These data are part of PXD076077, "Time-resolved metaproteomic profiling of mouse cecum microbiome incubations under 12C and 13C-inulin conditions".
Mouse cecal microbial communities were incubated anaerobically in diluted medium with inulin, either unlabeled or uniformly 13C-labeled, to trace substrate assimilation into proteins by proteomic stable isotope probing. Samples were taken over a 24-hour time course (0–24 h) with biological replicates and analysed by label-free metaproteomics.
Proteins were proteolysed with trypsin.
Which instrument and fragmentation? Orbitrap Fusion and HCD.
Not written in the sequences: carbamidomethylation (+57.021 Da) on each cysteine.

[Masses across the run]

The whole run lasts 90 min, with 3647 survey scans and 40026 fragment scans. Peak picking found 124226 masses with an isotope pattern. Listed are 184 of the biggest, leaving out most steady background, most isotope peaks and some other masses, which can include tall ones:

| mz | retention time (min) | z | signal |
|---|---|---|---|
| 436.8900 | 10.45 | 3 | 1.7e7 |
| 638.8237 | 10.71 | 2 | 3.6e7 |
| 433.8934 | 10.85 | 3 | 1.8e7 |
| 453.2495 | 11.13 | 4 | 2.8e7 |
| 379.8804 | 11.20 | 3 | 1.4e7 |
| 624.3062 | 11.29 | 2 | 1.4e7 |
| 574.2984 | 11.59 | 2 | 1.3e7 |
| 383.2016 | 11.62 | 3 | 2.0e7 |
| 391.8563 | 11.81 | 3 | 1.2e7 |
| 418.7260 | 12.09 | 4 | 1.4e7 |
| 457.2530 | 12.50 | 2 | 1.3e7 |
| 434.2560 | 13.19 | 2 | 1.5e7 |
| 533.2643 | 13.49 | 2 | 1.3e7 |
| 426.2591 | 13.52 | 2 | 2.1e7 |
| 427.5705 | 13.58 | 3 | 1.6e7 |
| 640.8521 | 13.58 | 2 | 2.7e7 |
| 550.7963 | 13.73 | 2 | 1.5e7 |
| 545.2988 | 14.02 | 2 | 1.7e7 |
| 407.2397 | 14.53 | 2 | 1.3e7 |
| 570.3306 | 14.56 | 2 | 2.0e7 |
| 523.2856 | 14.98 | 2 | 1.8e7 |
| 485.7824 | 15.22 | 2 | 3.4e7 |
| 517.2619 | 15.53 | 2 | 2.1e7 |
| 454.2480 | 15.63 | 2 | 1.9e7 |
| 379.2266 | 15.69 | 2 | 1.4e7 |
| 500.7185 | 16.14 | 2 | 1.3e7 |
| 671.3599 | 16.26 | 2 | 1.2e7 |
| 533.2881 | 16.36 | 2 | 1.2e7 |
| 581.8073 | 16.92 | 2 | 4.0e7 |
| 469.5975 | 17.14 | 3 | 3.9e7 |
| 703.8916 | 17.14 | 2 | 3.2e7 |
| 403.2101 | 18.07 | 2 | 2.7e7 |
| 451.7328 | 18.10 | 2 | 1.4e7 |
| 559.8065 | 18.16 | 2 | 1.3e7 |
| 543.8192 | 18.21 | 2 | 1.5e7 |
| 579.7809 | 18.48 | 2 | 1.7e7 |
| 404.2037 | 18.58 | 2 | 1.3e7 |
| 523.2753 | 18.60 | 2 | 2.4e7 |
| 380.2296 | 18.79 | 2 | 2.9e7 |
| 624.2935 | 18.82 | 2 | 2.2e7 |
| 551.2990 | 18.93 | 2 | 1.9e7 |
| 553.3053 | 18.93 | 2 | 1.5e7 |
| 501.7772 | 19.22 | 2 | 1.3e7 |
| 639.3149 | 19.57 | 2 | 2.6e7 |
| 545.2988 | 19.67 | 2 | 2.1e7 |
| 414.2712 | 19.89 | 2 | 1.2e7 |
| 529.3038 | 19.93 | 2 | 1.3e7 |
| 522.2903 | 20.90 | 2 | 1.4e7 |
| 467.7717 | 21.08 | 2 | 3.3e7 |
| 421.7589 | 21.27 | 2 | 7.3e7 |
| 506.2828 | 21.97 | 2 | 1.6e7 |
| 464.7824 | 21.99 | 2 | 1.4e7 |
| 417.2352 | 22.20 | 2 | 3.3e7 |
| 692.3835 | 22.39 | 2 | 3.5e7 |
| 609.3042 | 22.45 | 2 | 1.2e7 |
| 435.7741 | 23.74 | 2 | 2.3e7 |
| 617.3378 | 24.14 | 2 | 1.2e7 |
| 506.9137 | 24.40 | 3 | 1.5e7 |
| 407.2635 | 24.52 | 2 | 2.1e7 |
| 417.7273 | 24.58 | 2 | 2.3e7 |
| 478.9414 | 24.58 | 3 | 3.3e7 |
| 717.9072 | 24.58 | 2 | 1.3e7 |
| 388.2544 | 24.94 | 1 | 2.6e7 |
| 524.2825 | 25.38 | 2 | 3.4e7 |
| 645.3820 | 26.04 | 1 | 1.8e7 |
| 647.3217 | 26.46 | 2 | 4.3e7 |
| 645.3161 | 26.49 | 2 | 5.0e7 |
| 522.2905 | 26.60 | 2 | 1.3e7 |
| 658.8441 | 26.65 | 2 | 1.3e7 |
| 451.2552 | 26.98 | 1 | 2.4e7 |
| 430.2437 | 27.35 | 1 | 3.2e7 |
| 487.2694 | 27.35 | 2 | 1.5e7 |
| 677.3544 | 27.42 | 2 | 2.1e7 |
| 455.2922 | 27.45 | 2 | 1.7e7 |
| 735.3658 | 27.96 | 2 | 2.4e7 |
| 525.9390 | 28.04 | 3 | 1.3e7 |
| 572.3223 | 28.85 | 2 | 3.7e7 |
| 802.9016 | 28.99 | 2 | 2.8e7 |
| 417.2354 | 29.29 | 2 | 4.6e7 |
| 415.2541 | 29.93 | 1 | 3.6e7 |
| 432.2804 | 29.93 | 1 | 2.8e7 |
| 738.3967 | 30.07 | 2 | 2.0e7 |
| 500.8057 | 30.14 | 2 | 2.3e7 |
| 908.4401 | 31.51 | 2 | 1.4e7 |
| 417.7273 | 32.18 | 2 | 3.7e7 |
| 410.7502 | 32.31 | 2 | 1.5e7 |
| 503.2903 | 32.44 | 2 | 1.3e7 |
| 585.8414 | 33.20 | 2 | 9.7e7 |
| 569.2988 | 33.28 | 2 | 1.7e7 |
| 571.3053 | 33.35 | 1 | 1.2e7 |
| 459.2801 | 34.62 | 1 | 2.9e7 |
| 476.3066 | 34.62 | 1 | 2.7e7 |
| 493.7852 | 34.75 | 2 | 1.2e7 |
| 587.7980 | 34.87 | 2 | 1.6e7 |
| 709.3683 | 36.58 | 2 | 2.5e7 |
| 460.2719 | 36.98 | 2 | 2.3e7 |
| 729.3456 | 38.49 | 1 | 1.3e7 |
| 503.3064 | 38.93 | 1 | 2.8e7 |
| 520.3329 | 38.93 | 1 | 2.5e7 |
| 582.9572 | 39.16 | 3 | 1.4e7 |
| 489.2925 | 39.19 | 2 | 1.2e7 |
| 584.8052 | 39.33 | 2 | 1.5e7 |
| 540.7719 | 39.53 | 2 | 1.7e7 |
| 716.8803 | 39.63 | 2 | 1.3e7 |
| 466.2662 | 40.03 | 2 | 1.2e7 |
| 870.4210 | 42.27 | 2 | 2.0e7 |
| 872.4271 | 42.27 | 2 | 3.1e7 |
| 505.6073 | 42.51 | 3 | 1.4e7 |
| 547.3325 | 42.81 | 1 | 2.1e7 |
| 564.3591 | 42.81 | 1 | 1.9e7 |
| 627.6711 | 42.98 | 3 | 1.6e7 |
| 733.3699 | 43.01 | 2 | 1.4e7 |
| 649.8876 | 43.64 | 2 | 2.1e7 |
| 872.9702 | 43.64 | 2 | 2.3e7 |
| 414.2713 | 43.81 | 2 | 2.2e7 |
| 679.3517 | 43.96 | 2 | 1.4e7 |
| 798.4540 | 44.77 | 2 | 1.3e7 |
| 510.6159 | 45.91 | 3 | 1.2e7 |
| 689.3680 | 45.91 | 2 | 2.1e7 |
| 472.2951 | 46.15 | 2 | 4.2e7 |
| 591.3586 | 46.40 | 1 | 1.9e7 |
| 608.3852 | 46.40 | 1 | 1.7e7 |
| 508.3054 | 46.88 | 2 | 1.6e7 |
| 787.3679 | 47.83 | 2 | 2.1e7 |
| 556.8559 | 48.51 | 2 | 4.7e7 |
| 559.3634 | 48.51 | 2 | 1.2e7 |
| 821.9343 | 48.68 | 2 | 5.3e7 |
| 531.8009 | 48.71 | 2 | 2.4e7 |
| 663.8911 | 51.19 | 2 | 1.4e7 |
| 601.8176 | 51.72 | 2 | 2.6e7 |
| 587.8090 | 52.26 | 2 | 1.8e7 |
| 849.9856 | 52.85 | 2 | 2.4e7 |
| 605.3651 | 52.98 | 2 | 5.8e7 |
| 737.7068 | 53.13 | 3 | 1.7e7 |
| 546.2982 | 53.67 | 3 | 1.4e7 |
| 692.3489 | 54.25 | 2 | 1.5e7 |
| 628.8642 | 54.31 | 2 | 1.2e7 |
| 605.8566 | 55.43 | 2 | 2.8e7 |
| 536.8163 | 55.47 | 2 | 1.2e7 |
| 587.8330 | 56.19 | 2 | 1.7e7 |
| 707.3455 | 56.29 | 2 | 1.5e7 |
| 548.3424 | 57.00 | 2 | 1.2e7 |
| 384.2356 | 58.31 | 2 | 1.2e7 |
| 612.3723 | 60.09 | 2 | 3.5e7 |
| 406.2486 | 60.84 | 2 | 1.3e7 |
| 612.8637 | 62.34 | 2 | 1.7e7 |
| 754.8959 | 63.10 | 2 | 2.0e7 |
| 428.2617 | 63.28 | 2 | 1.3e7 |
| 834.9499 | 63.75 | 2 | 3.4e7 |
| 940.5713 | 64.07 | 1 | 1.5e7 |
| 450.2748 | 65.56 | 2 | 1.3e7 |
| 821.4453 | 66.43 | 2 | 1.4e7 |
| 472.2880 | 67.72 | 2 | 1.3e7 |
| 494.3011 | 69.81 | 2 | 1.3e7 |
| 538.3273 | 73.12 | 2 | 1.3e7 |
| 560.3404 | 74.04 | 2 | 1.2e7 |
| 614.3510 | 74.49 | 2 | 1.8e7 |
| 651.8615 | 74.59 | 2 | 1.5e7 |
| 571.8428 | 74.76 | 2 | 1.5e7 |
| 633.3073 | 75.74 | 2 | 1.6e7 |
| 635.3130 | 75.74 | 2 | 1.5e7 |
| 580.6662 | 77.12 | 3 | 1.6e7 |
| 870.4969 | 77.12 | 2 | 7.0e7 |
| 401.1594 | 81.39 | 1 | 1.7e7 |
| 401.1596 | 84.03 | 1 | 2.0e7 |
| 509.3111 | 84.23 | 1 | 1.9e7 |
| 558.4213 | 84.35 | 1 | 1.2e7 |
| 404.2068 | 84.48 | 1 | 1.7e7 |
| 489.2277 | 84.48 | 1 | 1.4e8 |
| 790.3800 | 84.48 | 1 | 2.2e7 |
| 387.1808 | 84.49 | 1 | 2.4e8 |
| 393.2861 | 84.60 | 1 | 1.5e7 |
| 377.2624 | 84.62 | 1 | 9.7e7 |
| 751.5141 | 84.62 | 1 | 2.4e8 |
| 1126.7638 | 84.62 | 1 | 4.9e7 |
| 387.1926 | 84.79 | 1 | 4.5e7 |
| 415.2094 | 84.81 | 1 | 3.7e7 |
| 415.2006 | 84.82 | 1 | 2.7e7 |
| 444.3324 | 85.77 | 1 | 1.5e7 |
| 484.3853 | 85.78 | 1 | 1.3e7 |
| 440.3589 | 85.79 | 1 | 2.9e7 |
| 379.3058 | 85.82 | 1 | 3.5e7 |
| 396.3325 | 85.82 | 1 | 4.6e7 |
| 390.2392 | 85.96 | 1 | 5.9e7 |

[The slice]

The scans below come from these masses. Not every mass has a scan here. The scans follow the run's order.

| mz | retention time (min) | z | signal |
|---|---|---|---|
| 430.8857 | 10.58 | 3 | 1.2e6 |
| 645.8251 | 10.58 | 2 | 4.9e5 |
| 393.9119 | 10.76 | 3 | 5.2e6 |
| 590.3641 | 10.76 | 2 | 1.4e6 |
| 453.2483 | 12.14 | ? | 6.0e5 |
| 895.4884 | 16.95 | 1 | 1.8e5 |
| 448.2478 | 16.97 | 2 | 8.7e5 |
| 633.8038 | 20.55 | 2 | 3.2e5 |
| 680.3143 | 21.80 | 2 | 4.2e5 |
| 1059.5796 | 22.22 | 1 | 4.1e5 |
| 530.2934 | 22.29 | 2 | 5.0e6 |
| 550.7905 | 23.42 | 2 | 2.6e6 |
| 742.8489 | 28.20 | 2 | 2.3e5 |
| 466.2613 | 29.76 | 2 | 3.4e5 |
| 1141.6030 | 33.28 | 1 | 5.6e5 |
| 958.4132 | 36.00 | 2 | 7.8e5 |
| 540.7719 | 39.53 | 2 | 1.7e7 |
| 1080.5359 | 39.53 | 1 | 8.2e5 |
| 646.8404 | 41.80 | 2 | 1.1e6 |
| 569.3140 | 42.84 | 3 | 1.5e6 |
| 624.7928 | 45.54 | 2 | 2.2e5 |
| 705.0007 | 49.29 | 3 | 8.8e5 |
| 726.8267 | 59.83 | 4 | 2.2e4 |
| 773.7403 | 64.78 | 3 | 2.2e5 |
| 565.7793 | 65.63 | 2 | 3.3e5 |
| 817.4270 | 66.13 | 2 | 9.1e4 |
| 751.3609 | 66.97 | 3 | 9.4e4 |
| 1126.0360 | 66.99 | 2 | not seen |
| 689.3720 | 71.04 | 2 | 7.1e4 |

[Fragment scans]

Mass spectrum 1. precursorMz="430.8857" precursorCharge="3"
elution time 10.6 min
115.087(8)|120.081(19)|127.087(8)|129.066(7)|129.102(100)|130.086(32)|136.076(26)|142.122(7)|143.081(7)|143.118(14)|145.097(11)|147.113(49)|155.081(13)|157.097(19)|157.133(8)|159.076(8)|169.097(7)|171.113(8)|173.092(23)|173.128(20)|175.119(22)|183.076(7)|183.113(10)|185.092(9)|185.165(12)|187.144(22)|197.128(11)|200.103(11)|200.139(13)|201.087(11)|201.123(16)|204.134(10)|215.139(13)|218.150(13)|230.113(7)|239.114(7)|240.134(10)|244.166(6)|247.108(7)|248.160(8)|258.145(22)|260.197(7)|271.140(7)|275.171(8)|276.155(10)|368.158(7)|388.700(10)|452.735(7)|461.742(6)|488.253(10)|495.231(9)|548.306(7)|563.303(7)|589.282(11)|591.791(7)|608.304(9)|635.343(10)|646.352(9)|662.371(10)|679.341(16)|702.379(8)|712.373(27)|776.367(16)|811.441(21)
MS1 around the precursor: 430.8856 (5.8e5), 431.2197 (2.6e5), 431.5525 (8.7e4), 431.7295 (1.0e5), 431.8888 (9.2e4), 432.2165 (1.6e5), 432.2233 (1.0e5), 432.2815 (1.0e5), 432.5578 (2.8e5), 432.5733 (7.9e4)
Best match: LSDAKEEEIEK
ID confidence: 99%
Ion assignments: 147.113: y1, 276.155: y2, 776.367: y6, 452.735: y7++, 488.253: y8++, 589.282: y10++, 201.123: b2, 258.145: b5++, 129.102: y1-H2O, 130.086: y1-NH3, 183.113: b2-H2O, 173.128: a2

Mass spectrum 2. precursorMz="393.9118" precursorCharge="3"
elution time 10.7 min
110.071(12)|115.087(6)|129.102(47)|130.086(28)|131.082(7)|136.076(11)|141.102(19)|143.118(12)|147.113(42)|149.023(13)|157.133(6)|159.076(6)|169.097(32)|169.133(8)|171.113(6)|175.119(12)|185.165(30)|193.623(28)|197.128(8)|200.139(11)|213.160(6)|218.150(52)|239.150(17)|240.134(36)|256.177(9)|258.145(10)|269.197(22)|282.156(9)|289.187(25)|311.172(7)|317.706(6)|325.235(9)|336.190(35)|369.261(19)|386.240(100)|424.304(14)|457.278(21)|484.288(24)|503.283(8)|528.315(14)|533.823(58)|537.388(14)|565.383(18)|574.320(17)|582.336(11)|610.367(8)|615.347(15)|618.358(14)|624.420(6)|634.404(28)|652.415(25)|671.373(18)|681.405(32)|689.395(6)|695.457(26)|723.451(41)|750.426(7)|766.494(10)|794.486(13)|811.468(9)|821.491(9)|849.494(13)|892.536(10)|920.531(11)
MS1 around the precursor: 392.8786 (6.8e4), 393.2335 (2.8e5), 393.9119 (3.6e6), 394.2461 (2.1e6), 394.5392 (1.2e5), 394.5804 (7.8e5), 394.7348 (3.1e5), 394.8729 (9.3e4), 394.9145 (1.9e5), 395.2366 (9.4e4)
Best match: IVRPVSAAPAAK
ID confidence: 99%
Ion assignments: 147.113: y1, 218.150: y2, 289.187: y3, 386.240: y4, 193.623: y4++, 457.278: y5, 528.315: y6, 615.347: y7, 811.468: y9, 484.288: y10++, 533.823: y11++, 213.160: b2, 369.261: b3, 565.383: b5, 652.415: b6, 723.451: b7, 794.486: b8, 129.102: y1-H2O, 130.086: y1-NH3, 200.139: y2-H2O, 634.404: b6-H2O, 317.706: b6-H2O++, 185.165: a2, 537.388: a5, 624.420: a6, 695.457: a7, 766.494: a8, 131.082: internal SA-CO, 141.102: internal AP-CO, 159.076: internal SA, 169.097: internal AP, 169.133: internal PV-CO, 197.128: internal PV, 240.134: internal AAP, 256.177: internal VR, 258.145: internal VSA, 311.172: internal AAPA

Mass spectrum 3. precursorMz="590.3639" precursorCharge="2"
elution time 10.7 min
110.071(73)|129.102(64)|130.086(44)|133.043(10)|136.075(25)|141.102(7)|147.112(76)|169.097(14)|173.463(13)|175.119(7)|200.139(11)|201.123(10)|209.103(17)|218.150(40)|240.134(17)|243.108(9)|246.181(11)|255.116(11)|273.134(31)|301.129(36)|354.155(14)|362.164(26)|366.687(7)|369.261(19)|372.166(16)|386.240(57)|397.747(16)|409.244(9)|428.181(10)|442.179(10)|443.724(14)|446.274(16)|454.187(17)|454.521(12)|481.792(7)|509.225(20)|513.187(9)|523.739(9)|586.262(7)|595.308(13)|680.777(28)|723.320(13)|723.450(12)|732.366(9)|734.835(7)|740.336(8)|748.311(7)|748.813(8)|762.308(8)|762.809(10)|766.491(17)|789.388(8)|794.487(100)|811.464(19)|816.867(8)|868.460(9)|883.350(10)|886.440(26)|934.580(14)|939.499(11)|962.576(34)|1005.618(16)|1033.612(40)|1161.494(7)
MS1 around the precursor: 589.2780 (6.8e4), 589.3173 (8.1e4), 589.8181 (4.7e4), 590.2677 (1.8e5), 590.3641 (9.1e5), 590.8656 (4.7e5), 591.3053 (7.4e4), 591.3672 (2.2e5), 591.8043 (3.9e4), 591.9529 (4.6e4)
Same neutral mass as scan 2, in a different charge state and at about the same time. The peaks in common include scan 2's b3, b7, b8, y1, y2, y4 and y9.
Best match: IVRPVSAAPAAK
ID confidence: 99%
Ion assignments: 147.112: y1, 218.150: y2, 386.240: y4, 811.464: y9, 369.261: b3, 723.450: b7, 794.487: b8, 397.747: b8++, 446.274: b9++, 962.576: b10, 481.792: b10++, 1033.612: b11, 129.102: y1-H2O, 130.086: y1-NH3, 200.139: y2-H2O, 201.123: y2-NH3, 766.491: a8, 934.580: a10, 1005.618: a11, 240.134: internal AAP

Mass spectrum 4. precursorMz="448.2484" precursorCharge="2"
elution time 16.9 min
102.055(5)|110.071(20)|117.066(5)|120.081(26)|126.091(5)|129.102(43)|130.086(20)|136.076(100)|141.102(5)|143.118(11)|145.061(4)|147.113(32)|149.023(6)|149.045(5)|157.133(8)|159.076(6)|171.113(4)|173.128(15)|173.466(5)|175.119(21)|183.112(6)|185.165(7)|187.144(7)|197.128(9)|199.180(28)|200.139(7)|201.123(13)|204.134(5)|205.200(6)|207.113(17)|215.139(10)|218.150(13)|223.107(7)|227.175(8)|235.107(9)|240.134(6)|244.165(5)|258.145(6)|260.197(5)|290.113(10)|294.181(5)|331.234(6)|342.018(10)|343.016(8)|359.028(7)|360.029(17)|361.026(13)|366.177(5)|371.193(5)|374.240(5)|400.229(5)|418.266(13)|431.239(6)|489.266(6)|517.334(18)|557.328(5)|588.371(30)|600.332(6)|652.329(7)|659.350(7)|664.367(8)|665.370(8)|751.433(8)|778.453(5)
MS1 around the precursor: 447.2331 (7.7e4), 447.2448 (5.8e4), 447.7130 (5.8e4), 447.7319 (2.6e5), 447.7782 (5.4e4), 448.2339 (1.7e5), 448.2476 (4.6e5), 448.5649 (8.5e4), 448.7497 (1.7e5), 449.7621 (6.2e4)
Best match: GSYAVSLAK
ID confidence: 99%
Ion assignments: 147.113: y1, 218.150: y2, 331.234: y3, 418.266: y4, 517.334: y5, 588.371: y6, 751.433: y7, 145.061: b2, 129.102: y1-H2O, 130.086: y1-NH3, 200.139: y2-H2O, 201.123: y2-NH3, 290.113: b3-H2O, 117.066: a2, 240.134: internal AVS-H2O, 258.145: internal AVS, 136.076: imm. Y

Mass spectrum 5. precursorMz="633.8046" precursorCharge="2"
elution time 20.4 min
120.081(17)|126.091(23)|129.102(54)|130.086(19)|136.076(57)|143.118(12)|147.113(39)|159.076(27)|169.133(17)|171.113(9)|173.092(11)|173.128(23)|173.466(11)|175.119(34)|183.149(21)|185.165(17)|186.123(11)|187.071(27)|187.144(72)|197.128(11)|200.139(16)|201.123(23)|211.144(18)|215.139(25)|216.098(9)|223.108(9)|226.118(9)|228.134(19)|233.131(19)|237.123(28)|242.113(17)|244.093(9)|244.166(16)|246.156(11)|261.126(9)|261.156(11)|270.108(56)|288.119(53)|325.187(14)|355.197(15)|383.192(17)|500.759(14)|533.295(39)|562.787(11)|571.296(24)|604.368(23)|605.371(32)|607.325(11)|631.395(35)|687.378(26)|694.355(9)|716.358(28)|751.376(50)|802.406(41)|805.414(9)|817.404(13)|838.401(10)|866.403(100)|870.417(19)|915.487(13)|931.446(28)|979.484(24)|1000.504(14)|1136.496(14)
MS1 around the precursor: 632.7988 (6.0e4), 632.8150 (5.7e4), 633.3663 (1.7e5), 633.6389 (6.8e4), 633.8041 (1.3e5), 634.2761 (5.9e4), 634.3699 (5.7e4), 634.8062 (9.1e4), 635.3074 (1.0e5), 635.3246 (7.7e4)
Best match: DATIDGSTM[+15.9949]IAR
ID confidence: 99%
Ion assignments: 175.119: y1, 246.156: y2, 607.325: y5, 694.355: y6, 751.376: y7, 866.403: y8, 979.484: y9, 187.071: b2, 288.119: b3, 687.378: y7-CH4SO, 802.406: y8-CH4SO, 915.487: y9-CH4SO, 270.108: b3-H2O, 383.192: b4-H2O, 159.076: a2

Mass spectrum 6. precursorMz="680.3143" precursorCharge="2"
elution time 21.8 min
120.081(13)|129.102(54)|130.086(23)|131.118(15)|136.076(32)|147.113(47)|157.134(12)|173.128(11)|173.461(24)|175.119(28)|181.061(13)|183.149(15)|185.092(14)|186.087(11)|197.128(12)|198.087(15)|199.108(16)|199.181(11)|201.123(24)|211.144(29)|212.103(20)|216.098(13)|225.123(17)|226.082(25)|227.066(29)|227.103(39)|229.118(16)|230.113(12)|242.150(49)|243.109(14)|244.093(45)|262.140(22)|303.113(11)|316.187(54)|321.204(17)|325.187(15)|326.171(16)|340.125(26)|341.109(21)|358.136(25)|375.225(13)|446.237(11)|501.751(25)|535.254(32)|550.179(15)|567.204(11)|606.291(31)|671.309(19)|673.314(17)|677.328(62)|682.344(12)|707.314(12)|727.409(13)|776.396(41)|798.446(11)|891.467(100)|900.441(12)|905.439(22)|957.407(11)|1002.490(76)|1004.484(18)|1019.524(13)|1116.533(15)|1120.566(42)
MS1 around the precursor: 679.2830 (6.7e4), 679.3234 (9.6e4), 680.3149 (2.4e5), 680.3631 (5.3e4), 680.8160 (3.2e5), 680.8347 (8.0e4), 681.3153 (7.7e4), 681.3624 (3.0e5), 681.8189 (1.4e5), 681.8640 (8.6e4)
Best match: QDNPEVAACLDK
ID confidence: 99%
Ion assignments: 147.113: y1, 262.140: y2, 375.225: y3, 535.254: y4, 606.291: y5, 677.328: y6, 776.396: y7, 905.439: y8, 1002.490: y9, 501.751: y9++, 1116.533: y10, 244.093: b2, 358.136: b3, 129.102: y1-H2O, 130.086: y1-NH3, 226.082: b2-H2O, 227.066: b2-NH3, 340.125: b3-H2O, 341.109: b3-NH3, 567.204: b5-NH3, 216.098: a2, 671.309: precursor-H2O++, 199.108: internal PE-CO, 201.123: internal EV-CO, 212.103: internal NP, 227.103: internal PE, 229.118: internal EV, 242.150: internal VAA, 303.113: internal AAC, 326.171: internal PEV

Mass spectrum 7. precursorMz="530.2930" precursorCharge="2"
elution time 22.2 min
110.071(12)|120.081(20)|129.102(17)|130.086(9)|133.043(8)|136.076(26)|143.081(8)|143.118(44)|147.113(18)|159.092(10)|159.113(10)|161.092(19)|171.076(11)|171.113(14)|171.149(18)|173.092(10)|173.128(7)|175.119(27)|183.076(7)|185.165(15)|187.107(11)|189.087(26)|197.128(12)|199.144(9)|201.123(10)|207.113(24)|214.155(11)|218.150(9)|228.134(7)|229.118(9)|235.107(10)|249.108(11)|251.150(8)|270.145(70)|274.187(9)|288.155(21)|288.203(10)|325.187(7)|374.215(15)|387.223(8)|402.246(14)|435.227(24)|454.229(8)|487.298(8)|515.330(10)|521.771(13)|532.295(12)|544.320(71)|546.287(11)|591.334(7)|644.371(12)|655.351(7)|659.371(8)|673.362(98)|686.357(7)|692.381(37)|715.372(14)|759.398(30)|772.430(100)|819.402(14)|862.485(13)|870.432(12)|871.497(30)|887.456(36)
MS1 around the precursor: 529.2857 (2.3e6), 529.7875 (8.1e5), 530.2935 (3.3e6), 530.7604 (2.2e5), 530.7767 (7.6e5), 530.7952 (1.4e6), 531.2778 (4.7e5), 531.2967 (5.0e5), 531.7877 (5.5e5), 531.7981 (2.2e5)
Best match: TSVVEGLAQR
ID confidence: 99%
Ion assignments: 175.119: y1, 374.215: y3, 487.298: y4, 544.320: y5, 673.362: y6, 772.430: y7, 871.497: y8, 189.087: b2, 288.155: b3, 387.223: b4, 655.351: y6-H2O, 171.076: b2-H2O, 270.145: b3-H2O, 161.092: a2, 143.118: internal GL-CO, 159.113: internal SV-CO, 171.113: internal GL, 171.149: internal VV-CO, 187.107: internal SV, 199.144: internal VV, 201.123: internal VE-CO, 229.118: internal VE

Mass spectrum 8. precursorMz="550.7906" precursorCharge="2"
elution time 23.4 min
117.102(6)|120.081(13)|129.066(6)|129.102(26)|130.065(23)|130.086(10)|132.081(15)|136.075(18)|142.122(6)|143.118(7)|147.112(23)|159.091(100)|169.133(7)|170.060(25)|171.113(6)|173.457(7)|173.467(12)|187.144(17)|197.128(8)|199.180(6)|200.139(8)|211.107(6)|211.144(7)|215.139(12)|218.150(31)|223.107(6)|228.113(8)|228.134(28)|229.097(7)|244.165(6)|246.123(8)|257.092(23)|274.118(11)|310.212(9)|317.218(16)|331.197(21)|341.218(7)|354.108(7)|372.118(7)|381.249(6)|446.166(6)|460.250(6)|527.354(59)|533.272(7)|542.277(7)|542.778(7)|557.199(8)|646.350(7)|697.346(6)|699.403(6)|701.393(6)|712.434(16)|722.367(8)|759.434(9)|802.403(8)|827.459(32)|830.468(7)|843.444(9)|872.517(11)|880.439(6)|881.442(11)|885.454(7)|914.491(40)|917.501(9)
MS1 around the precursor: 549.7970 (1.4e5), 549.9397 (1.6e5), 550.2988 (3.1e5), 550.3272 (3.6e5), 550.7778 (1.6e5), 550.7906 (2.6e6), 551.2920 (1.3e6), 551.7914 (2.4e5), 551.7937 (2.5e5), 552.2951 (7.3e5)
Best match: WSDGQPLVAK
ID confidence: 99%
Ion assignments: 147.112: y1, 218.150: y2, 317.218: y3, 527.354: y5, 712.434: y7, 827.459: y8, 914.491: y9, 274.118: b2, 446.166: b4, 129.102: y1-H2O, 130.086: y1-NH3, 200.139: y2-H2O, 557.199: b5-NH3, 246.123: a2, 542.277: precursor-NH3++, 143.118: internal VA-CO, 171.113: internal VA, 211.144: internal PL, 310.212: internal PLV, 381.249: internal PLVA, 159.091: imm. W, 542.778: precursor-NH3++ M+1

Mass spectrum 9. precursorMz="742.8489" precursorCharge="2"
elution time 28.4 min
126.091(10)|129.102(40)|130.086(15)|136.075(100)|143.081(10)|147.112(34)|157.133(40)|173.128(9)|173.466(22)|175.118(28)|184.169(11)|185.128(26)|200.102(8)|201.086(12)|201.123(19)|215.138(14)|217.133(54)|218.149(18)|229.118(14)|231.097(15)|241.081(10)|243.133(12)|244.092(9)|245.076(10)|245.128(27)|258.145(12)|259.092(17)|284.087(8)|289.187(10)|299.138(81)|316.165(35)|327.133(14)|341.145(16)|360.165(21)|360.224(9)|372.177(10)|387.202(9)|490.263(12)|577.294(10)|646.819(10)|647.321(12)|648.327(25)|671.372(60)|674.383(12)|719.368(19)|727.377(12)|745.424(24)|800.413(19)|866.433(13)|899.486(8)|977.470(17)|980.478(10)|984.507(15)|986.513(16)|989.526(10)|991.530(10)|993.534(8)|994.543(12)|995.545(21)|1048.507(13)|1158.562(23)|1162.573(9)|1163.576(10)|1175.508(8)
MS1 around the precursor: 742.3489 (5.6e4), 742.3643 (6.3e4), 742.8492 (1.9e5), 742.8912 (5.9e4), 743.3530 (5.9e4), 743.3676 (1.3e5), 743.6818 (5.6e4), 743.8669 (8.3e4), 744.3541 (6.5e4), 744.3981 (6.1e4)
Best match: YYGDSVEPGGEIAK
ID confidence: 99%
Ion assignments: 147.112: y1, 218.149: y2, 671.372: y7, 800.413: y8, 899.486: y9, 986.513: y10, 1158.562: y12, 327.133: b2, 129.102: y1-H2O, 130.086: y1-NH3, 201.123: y2-NH3, 299.138: a2, 244.092: internal GGE, 341.145: internal EPGG, 136.075: imm. Y

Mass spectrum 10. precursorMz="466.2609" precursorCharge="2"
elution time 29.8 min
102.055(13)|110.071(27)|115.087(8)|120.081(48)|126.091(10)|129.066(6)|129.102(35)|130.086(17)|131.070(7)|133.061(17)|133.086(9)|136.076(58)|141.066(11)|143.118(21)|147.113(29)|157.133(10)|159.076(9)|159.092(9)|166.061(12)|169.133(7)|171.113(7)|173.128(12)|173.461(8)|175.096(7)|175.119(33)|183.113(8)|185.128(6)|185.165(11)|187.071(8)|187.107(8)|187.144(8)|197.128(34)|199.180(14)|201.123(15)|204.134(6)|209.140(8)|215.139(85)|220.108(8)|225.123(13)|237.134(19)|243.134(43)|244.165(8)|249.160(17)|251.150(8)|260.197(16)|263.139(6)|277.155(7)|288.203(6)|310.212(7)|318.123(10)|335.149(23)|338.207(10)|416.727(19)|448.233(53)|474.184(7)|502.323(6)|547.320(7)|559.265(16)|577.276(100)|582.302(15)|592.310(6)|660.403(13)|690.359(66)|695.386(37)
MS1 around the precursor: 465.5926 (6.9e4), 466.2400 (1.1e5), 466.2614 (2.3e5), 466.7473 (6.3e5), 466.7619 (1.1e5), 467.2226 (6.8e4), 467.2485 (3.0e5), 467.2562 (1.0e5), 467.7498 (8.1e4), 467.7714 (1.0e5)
Best match: no reliable match

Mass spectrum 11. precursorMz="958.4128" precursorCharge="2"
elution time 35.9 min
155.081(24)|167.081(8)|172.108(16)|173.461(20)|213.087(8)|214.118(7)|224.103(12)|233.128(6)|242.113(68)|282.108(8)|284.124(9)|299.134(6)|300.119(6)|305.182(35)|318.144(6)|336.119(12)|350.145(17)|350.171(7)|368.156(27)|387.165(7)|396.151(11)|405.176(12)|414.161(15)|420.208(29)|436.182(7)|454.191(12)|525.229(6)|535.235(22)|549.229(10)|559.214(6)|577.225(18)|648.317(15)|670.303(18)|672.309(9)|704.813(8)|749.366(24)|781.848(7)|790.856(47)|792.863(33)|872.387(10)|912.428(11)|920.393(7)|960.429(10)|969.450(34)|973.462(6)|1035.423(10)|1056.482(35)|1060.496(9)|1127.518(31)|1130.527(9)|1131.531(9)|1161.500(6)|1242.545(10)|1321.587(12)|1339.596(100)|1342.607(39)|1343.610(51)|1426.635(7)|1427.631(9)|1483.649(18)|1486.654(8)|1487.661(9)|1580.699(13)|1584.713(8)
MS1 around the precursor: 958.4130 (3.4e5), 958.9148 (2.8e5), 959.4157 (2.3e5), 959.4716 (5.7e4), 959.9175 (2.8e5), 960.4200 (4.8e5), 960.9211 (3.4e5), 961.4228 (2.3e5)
Best match: GDYPGSPDASGYTLDDGTK
ID confidence: 99%
Ion assignments: 305.182: y3, 420.208: y4, 535.235: y5, 648.317: y6, 749.366: y7, 912.428: y8, 969.450: y9, 1056.482: y10, 1127.518: y11, 1242.545: y12, 1339.596: y13, 670.303: y13++, 1426.635: y14, 1483.649: y15, 1580.699: y16, 790.856: y16++, 872.387: y17++, 336.119: b3, 577.225: b6, 1321.587: y13-H2O, 704.813: y14-H2O++, 781.848: y16-H2O++, 559.214: b6-H2O, 549.229: a6, 155.081: internal PG, 213.087: internal PD, 224.103: internal PGS-H2O, 242.113: internal PGS, 282.108: internal SPD-H2O, 284.124: internal PDA, 300.119: internal SPD, 318.144: internal YPG, 405.176: internal YPGS, 454.191: internal PGSPD, 525.229: internal PGSPDA, 1427.631: y14 M+1

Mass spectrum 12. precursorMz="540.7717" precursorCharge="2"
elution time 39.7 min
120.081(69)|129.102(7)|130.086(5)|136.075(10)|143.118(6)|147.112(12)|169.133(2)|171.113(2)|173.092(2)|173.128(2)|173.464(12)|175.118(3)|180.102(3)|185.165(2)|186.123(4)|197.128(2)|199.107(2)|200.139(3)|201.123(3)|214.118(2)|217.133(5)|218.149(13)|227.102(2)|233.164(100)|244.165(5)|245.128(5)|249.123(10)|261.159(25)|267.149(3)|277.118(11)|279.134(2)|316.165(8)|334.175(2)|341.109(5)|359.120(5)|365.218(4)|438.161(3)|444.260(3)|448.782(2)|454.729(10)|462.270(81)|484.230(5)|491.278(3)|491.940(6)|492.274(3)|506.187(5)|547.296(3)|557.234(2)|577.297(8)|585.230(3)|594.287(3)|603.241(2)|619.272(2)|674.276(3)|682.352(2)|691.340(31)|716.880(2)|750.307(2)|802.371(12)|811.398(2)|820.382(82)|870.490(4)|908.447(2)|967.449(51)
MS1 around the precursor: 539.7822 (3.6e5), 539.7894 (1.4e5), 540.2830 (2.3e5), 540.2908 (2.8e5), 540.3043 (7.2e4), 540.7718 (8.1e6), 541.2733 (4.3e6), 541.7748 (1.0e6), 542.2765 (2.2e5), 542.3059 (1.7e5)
Best match: IFENDPFAK
ID confidence: 99%
Ion assignments: 147.112: y1, 218.149: y2, 365.218: y3, 462.270: y4, 577.297: y5, 691.340: y6, 820.382: y7, 967.449: y8, 484.230: y8++, 261.159: b2, 619.272: b5, 129.102: y1-H2O, 130.086: y1-NH3, 200.139: y2-H2O, 201.123: y2-NH3, 444.260: y4-H2O, 802.371: y7-H2O, 233.164: a2, 217.133: internal PF-CO, 245.128: internal PF, 249.123: internal FE-CO, 277.118: internal FE, 316.165: internal PFA, 341.109: internal END-H2O, 359.120: internal END, 506.187: internal FEND, 120.081: imm. F

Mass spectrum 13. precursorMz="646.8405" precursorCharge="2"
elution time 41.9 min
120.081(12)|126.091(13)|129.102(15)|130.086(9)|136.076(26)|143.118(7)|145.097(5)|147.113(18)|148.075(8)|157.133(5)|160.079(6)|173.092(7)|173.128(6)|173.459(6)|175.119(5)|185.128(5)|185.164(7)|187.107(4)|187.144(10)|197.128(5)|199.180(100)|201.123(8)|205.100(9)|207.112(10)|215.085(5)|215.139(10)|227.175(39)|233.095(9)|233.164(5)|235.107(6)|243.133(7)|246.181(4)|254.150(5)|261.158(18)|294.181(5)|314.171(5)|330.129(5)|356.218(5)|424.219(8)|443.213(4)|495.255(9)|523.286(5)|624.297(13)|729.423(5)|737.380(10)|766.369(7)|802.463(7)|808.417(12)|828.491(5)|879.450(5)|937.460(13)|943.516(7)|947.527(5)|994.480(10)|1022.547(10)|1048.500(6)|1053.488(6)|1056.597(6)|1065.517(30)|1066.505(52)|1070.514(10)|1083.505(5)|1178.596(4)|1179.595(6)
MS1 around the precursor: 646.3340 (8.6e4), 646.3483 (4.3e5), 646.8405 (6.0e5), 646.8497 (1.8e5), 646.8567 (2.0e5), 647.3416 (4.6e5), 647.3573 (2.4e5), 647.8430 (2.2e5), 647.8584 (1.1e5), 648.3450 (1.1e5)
Best match: LIEEAIEAYNK
ID confidence: 99%
Ion assignments: 147.113: y1, 261.158: y2, 424.219: y3, 495.255: y4, 624.297: y5, 737.380: y6, 808.417: y7, 937.460: y8, 1066.505: y9, 1179.595: y10, 227.175: b2, 356.218: b3, 129.102: y1-H2O, 130.086: y1-NH3, 1048.500: y9-H2O, 199.180: a2, 157.133: internal AI-CO, 185.128: internal AI, 207.112: internal AY-CO, 215.139: internal IE-CO, 235.107: internal AY, 243.133: internal IE, 314.171: internal EAI, 330.129: internal EEA, 443.213: internal IEEA, 136.076: imm. Y

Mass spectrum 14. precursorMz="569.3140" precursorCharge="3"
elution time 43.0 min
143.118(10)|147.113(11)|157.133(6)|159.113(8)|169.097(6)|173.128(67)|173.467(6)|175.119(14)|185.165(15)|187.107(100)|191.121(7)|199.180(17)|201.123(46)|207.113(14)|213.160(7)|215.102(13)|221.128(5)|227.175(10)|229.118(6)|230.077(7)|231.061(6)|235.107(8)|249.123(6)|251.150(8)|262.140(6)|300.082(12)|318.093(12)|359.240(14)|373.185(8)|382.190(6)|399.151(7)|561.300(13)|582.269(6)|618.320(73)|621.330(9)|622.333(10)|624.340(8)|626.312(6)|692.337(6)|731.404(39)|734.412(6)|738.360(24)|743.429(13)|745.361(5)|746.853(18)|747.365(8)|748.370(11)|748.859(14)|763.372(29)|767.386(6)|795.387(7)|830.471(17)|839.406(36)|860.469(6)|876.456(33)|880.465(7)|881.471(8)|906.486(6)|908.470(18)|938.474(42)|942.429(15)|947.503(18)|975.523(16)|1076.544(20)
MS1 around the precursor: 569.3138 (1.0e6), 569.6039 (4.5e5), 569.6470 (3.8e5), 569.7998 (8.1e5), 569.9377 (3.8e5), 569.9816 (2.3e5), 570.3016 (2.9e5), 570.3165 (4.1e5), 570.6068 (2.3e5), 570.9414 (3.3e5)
Best match: LHPDQTAIVIGSDIAR
ID confidence: 50%
Next best: LHPDQTALVIGSDIAR (50%)
Ion assignments (first sequence): 175.119: y1, 359.240: y3, 561.300: y5, 618.320: y6, 731.404: y7, 830.471: y8, 251.150: b2, 692.337: b6, 763.372: b7, 382.190: b7++, 876.456: b8, 975.523: b9, 745.361: b7-H2O, 373.185: b7-H2O++, 626.312: internal PDQTAI

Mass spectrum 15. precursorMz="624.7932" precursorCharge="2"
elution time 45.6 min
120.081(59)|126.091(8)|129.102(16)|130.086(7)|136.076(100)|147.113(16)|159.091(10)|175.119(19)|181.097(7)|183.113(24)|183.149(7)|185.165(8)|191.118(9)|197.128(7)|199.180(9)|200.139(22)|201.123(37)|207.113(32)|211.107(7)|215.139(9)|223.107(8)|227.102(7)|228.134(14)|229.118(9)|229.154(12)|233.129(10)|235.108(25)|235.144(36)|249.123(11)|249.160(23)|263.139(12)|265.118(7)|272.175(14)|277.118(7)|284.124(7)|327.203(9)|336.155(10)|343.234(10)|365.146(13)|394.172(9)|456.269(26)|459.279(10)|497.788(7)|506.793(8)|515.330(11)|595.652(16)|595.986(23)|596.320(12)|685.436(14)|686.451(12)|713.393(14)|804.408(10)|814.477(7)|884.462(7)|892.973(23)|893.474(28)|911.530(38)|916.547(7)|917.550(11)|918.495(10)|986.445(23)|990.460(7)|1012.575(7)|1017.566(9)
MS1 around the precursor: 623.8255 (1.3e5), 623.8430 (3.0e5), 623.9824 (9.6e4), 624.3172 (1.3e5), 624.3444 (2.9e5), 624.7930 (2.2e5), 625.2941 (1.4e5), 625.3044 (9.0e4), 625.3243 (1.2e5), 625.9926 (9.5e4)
Best match: YVYEIDGFDK
ID confidence: 60%
Ion assignments: 147.113: y1, 986.445: y8, 263.139: b2, 129.102: y1-H2O, 130.086: y1-NH3, 235.144: a2, 120.081: imm. F, 136.076: imm. Y

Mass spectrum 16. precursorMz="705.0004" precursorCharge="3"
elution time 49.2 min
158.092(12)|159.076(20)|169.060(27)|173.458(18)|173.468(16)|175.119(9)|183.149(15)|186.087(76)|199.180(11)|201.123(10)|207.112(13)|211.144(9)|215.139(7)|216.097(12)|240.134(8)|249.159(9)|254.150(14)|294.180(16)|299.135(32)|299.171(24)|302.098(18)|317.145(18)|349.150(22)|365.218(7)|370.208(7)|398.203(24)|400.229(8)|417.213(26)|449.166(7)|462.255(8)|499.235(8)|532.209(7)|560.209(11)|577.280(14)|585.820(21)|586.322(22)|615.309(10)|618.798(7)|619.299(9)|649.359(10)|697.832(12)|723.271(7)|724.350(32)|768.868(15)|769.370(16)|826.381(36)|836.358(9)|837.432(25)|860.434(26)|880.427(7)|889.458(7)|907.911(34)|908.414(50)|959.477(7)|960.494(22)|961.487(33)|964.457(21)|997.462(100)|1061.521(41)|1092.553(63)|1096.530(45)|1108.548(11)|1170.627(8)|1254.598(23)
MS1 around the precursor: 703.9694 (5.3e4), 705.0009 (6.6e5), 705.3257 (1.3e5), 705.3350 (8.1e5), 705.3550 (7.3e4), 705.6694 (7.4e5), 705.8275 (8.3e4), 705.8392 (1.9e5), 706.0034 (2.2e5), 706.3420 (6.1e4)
Best match: ANLYDGSYHPVDSSELAFK
ID confidence: 90%
Ion assignments: 294.180: y2, 365.218: y3, 1092.553: y10, 615.309: y11++, 768.868: y14++, 826.381: y15++, 907.911: y16++, 964.457: y17++, 186.087: b2, 299.171: b3, 169.060: b2-NH3, 158.092: a2, 769.370: y14++ M+1, 908.414: y16++ M+1

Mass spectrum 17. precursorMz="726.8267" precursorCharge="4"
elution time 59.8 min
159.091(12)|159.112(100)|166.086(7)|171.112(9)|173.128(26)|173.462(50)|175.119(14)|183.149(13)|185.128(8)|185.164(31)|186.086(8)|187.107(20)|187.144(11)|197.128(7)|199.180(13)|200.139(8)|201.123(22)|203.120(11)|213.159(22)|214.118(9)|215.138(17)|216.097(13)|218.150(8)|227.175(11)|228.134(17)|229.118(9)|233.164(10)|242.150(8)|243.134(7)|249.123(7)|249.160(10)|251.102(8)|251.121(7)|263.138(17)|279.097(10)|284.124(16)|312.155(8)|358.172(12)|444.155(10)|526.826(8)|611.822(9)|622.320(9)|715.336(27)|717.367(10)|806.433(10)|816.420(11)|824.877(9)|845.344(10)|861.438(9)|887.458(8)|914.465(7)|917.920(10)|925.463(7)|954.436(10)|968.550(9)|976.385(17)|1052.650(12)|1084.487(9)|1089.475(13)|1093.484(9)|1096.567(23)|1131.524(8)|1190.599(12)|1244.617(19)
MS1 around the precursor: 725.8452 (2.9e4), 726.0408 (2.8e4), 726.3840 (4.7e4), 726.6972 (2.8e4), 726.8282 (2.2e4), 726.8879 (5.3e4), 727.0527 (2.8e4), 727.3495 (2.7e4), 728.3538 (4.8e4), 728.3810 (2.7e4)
Best match: SVYDPETHEVICPADVLMDEDMAHK isolated at M+3
ID confidence: 60%
Ion assignments: 845.344: y7, 976.385: y8, 1089.475: y9, 187.107: b2, 954.436: b17-H2O++, 159.112: a2

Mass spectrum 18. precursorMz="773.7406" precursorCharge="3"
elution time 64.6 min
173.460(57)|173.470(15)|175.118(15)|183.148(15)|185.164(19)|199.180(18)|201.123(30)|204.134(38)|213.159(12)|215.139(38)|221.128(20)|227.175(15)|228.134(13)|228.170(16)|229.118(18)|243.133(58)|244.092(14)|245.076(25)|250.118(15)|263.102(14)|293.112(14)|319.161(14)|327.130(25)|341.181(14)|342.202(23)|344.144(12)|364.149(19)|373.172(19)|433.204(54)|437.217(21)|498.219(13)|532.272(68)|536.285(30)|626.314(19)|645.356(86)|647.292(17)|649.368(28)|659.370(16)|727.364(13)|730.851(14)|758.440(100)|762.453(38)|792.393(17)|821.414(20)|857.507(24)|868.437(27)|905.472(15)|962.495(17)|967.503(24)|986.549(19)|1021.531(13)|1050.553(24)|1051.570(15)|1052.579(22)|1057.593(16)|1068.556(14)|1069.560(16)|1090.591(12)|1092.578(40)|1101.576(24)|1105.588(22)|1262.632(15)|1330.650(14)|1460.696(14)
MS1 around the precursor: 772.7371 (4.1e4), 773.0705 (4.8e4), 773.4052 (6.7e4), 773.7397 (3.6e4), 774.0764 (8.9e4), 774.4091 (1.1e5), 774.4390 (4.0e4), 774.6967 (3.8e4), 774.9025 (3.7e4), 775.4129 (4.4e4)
Best match: LEVKPGDEVTFDEVILVNDGK isolated at M+3
ID confidence: 99%
Ion assignments: 204.134: y2, 319.161: y3, 433.204: y4, 532.272: y5, 645.356: y6, 758.440: y7, 857.507: y8, 986.549: y9, 1101.576: y10, 243.133: b2, 342.202: b3, 868.437: b8, 967.503: b9, 1068.556: b10, 1330.650: b12, 1050.553: b10-H2O, 215.139: a2, 185.164: internal VI-CO, 199.180: internal IL-CO, 201.123: internal VT, 213.159: internal VI, 227.175: internal IL, 228.170: internal VK, 229.118: internal EV, 245.076: internal DE, 263.102: internal FD, 344.144: internal DEV, 364.149: internal TFD, 498.219: internal PGDEV, 1069.560: b10 M+1

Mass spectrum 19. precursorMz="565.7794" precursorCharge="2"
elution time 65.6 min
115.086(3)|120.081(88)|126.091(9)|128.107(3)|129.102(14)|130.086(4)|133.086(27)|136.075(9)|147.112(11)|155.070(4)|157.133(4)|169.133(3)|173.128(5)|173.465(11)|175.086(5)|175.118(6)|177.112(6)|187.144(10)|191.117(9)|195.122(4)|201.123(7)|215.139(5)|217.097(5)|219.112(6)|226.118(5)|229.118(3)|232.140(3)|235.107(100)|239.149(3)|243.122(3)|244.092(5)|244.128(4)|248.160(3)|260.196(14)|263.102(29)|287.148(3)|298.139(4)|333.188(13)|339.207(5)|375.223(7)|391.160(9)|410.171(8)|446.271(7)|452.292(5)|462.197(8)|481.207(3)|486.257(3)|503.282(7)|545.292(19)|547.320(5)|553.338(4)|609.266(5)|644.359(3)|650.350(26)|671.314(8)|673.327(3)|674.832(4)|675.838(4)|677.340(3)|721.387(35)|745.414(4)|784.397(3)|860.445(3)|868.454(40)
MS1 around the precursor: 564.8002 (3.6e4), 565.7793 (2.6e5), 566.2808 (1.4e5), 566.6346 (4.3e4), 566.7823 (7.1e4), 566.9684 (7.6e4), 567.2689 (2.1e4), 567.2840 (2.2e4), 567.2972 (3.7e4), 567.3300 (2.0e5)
Best match: DFFAFQDIK
ID confidence: 99%
Ion assignments: 147.112: y1, 260.196: y2, 375.223: y3, 503.282: y4, 650.350: y5, 721.387: y6, 868.454: y7, 263.102: b2, 410.171: b3, 481.207: b4, 129.102: y1-H2O, 130.086: y1-NH3, 486.257: y4-NH3, 235.107: a2, 191.117: internal FA-CO, 201.123: internal DI-CO, 219.112: internal FA, 229.118: internal DI, 244.092: internal QD, 391.160: internal FQD, 462.197: internal AFQD, 120.081: imm. F

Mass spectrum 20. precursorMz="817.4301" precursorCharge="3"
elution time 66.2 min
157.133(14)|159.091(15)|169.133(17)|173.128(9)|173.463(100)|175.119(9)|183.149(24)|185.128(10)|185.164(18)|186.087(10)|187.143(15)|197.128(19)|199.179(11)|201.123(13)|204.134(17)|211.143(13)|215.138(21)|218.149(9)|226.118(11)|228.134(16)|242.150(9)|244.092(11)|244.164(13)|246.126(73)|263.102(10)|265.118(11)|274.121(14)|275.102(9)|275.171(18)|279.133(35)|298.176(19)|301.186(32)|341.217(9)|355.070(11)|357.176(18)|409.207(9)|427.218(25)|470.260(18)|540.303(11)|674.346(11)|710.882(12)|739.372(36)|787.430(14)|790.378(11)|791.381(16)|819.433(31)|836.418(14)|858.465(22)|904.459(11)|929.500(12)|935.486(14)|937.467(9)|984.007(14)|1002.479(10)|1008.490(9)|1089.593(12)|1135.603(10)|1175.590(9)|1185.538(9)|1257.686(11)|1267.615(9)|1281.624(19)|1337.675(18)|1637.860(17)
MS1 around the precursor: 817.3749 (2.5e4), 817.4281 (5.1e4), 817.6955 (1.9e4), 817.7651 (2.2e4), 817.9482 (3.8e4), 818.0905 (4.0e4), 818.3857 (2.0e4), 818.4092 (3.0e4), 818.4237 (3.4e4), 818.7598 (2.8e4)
Best match: AAYDGTLAIDKDVANAAIDNAVAGK isolated at M+3
ID confidence: 60%
Next best: AAYDGTLAIDKDVAN[+0.9840]AAIDNAVAGK isolated at M+2 (30%)
Ion assignments (first sequence): 204.134: y2, 275.171: y3, 674.346: y7, 787.430: y8, 858.465: y9, 929.500: y10

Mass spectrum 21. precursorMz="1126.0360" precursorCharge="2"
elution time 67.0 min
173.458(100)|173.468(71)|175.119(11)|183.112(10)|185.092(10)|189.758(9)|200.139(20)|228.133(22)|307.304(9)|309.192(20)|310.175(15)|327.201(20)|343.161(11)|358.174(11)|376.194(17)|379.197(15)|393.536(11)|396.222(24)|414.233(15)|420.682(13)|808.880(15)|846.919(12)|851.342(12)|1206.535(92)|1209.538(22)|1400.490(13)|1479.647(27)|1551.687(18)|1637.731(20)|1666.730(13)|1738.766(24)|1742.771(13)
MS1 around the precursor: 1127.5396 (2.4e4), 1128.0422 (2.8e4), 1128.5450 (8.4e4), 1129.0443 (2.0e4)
Best match: QVVSVTSACIPFLENDDSNR
ID confidence: 90%
Ion assignments: 175.119: y1, 376.194: y3, 1206.535: y10, 1479.647: y12, 1637.731: y14, 1738.766: y15, 228.133: b2, 327.201: b3, 414.233: b4, 309.192: b3-H2O, 310.175: b3-NH3, 396.222: b4-H2O, 200.139: a2

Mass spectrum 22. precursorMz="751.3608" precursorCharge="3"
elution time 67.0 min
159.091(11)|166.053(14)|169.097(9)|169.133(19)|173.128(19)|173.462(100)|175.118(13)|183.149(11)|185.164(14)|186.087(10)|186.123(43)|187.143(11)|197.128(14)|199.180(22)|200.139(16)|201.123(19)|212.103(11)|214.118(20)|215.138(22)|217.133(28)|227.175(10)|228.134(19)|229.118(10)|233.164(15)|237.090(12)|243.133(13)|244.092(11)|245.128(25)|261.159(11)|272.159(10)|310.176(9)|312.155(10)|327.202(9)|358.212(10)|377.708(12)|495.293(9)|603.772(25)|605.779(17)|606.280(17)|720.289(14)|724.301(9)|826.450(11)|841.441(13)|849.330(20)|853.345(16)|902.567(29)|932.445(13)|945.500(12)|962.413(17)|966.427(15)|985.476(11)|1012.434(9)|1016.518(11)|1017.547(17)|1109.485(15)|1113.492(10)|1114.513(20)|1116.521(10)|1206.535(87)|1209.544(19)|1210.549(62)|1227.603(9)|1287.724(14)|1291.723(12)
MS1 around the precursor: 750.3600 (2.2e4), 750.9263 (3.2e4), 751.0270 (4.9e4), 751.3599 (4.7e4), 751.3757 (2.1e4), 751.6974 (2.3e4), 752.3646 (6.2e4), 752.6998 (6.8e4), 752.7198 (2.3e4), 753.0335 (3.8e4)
Best match: QVVSVTSACIPFLENDDSNR isolated at M+1
ID confidence: 90%
Ion assignments: 175.118: y1, 720.289: y6, 849.330: y7, 962.413: y8, 1109.485: y9, 1206.535: y10, 603.772: y10++, 228.134: b2, 327.202: b3, 932.445: b9, 310.176: b3-NH3, 495.293: b5-H2O, 200.139: a2, 358.212: internal IPF

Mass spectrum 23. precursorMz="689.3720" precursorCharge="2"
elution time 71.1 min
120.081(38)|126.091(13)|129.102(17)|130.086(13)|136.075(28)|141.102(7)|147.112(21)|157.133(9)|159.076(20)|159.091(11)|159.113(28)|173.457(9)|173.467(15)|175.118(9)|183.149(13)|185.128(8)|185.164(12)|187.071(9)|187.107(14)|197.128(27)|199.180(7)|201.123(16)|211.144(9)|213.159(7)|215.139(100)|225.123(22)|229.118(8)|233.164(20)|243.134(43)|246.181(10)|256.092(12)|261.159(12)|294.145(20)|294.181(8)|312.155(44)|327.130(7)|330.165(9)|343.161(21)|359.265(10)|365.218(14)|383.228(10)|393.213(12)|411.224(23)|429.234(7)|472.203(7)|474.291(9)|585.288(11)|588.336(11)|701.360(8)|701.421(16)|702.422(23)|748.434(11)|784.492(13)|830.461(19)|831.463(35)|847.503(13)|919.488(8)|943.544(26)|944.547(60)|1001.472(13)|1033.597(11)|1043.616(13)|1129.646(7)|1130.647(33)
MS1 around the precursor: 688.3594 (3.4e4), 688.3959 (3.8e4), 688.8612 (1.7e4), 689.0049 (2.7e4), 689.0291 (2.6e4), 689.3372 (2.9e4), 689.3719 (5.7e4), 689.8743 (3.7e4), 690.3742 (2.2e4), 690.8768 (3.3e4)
Best match: DASASVVLNNLFK
ID confidence: 99%
Ion assignments: 147.112: y1, 294.181: y2, 748.434: y6, 847.503: y7, 1033.597: y9, 187.071: b2, 129.102: y1-H2O, 130.086: y1-NH3, 256.092: b3-H2O, 327.130: b4-H2O, 159.076: a2, 120.081: imm. F

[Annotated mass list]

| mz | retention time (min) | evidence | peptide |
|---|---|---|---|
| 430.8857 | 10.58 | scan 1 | LSDAKEEEIEK |
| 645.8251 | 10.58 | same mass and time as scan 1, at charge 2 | LSDAKEEEIEK |
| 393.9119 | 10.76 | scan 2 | IVRPVSAAPAAK |
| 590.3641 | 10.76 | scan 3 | IVRPVSAAPAAK |
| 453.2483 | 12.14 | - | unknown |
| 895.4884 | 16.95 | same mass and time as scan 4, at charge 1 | GSYAVSLAK |
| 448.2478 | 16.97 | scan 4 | GSYAVSLAK |
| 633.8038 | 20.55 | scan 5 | DATIDGSTM[+15.9949]IAR |
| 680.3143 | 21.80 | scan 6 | QDNPEVAACLDK |
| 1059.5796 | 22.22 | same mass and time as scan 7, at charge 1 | TSVVEGLAQR |
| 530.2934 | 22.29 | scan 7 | TSVVEGLAQR |
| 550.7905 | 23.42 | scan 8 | WSDGQPLVAK |
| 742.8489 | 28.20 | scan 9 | YYGDSVEPGGEIAK |
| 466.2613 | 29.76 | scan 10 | unknown |
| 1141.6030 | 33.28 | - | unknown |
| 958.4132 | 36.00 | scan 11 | GDYPGSPDASGYTLDDGTK |
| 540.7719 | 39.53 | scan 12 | IFENDPFAK |
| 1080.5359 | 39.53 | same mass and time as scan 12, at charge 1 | IFENDPFAK |
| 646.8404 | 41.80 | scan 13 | LIEEAIEAYNK |
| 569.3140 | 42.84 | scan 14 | LHPDQTAIVIGSDIAR (I or L uncertain) |
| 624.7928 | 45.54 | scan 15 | YVYEIDGFDK (uncertain) |
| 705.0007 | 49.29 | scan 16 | ANLYDGSYHPVDSSELAFK |
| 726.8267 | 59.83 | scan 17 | SVYDPETHEVICPADVLMDEDMAHK isolated at M+3 (uncertain) |
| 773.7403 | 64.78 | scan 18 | LEVKPGDEVTFDEVILVNDGK isolated at M+3 |
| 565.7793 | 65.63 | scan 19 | DFFAFQDIK |
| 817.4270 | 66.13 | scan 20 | AAYDGTLAIDKDVANAAIDNAVAGK isolated at M+3 (uncertain) |
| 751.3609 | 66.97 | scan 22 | QVVSVTSACIPFLENDDSNR isolated at M+1 |
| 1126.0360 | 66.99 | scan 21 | QVVSVTSACIPFLENDDSNR |
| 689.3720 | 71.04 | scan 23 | DASASVVLNNLFK |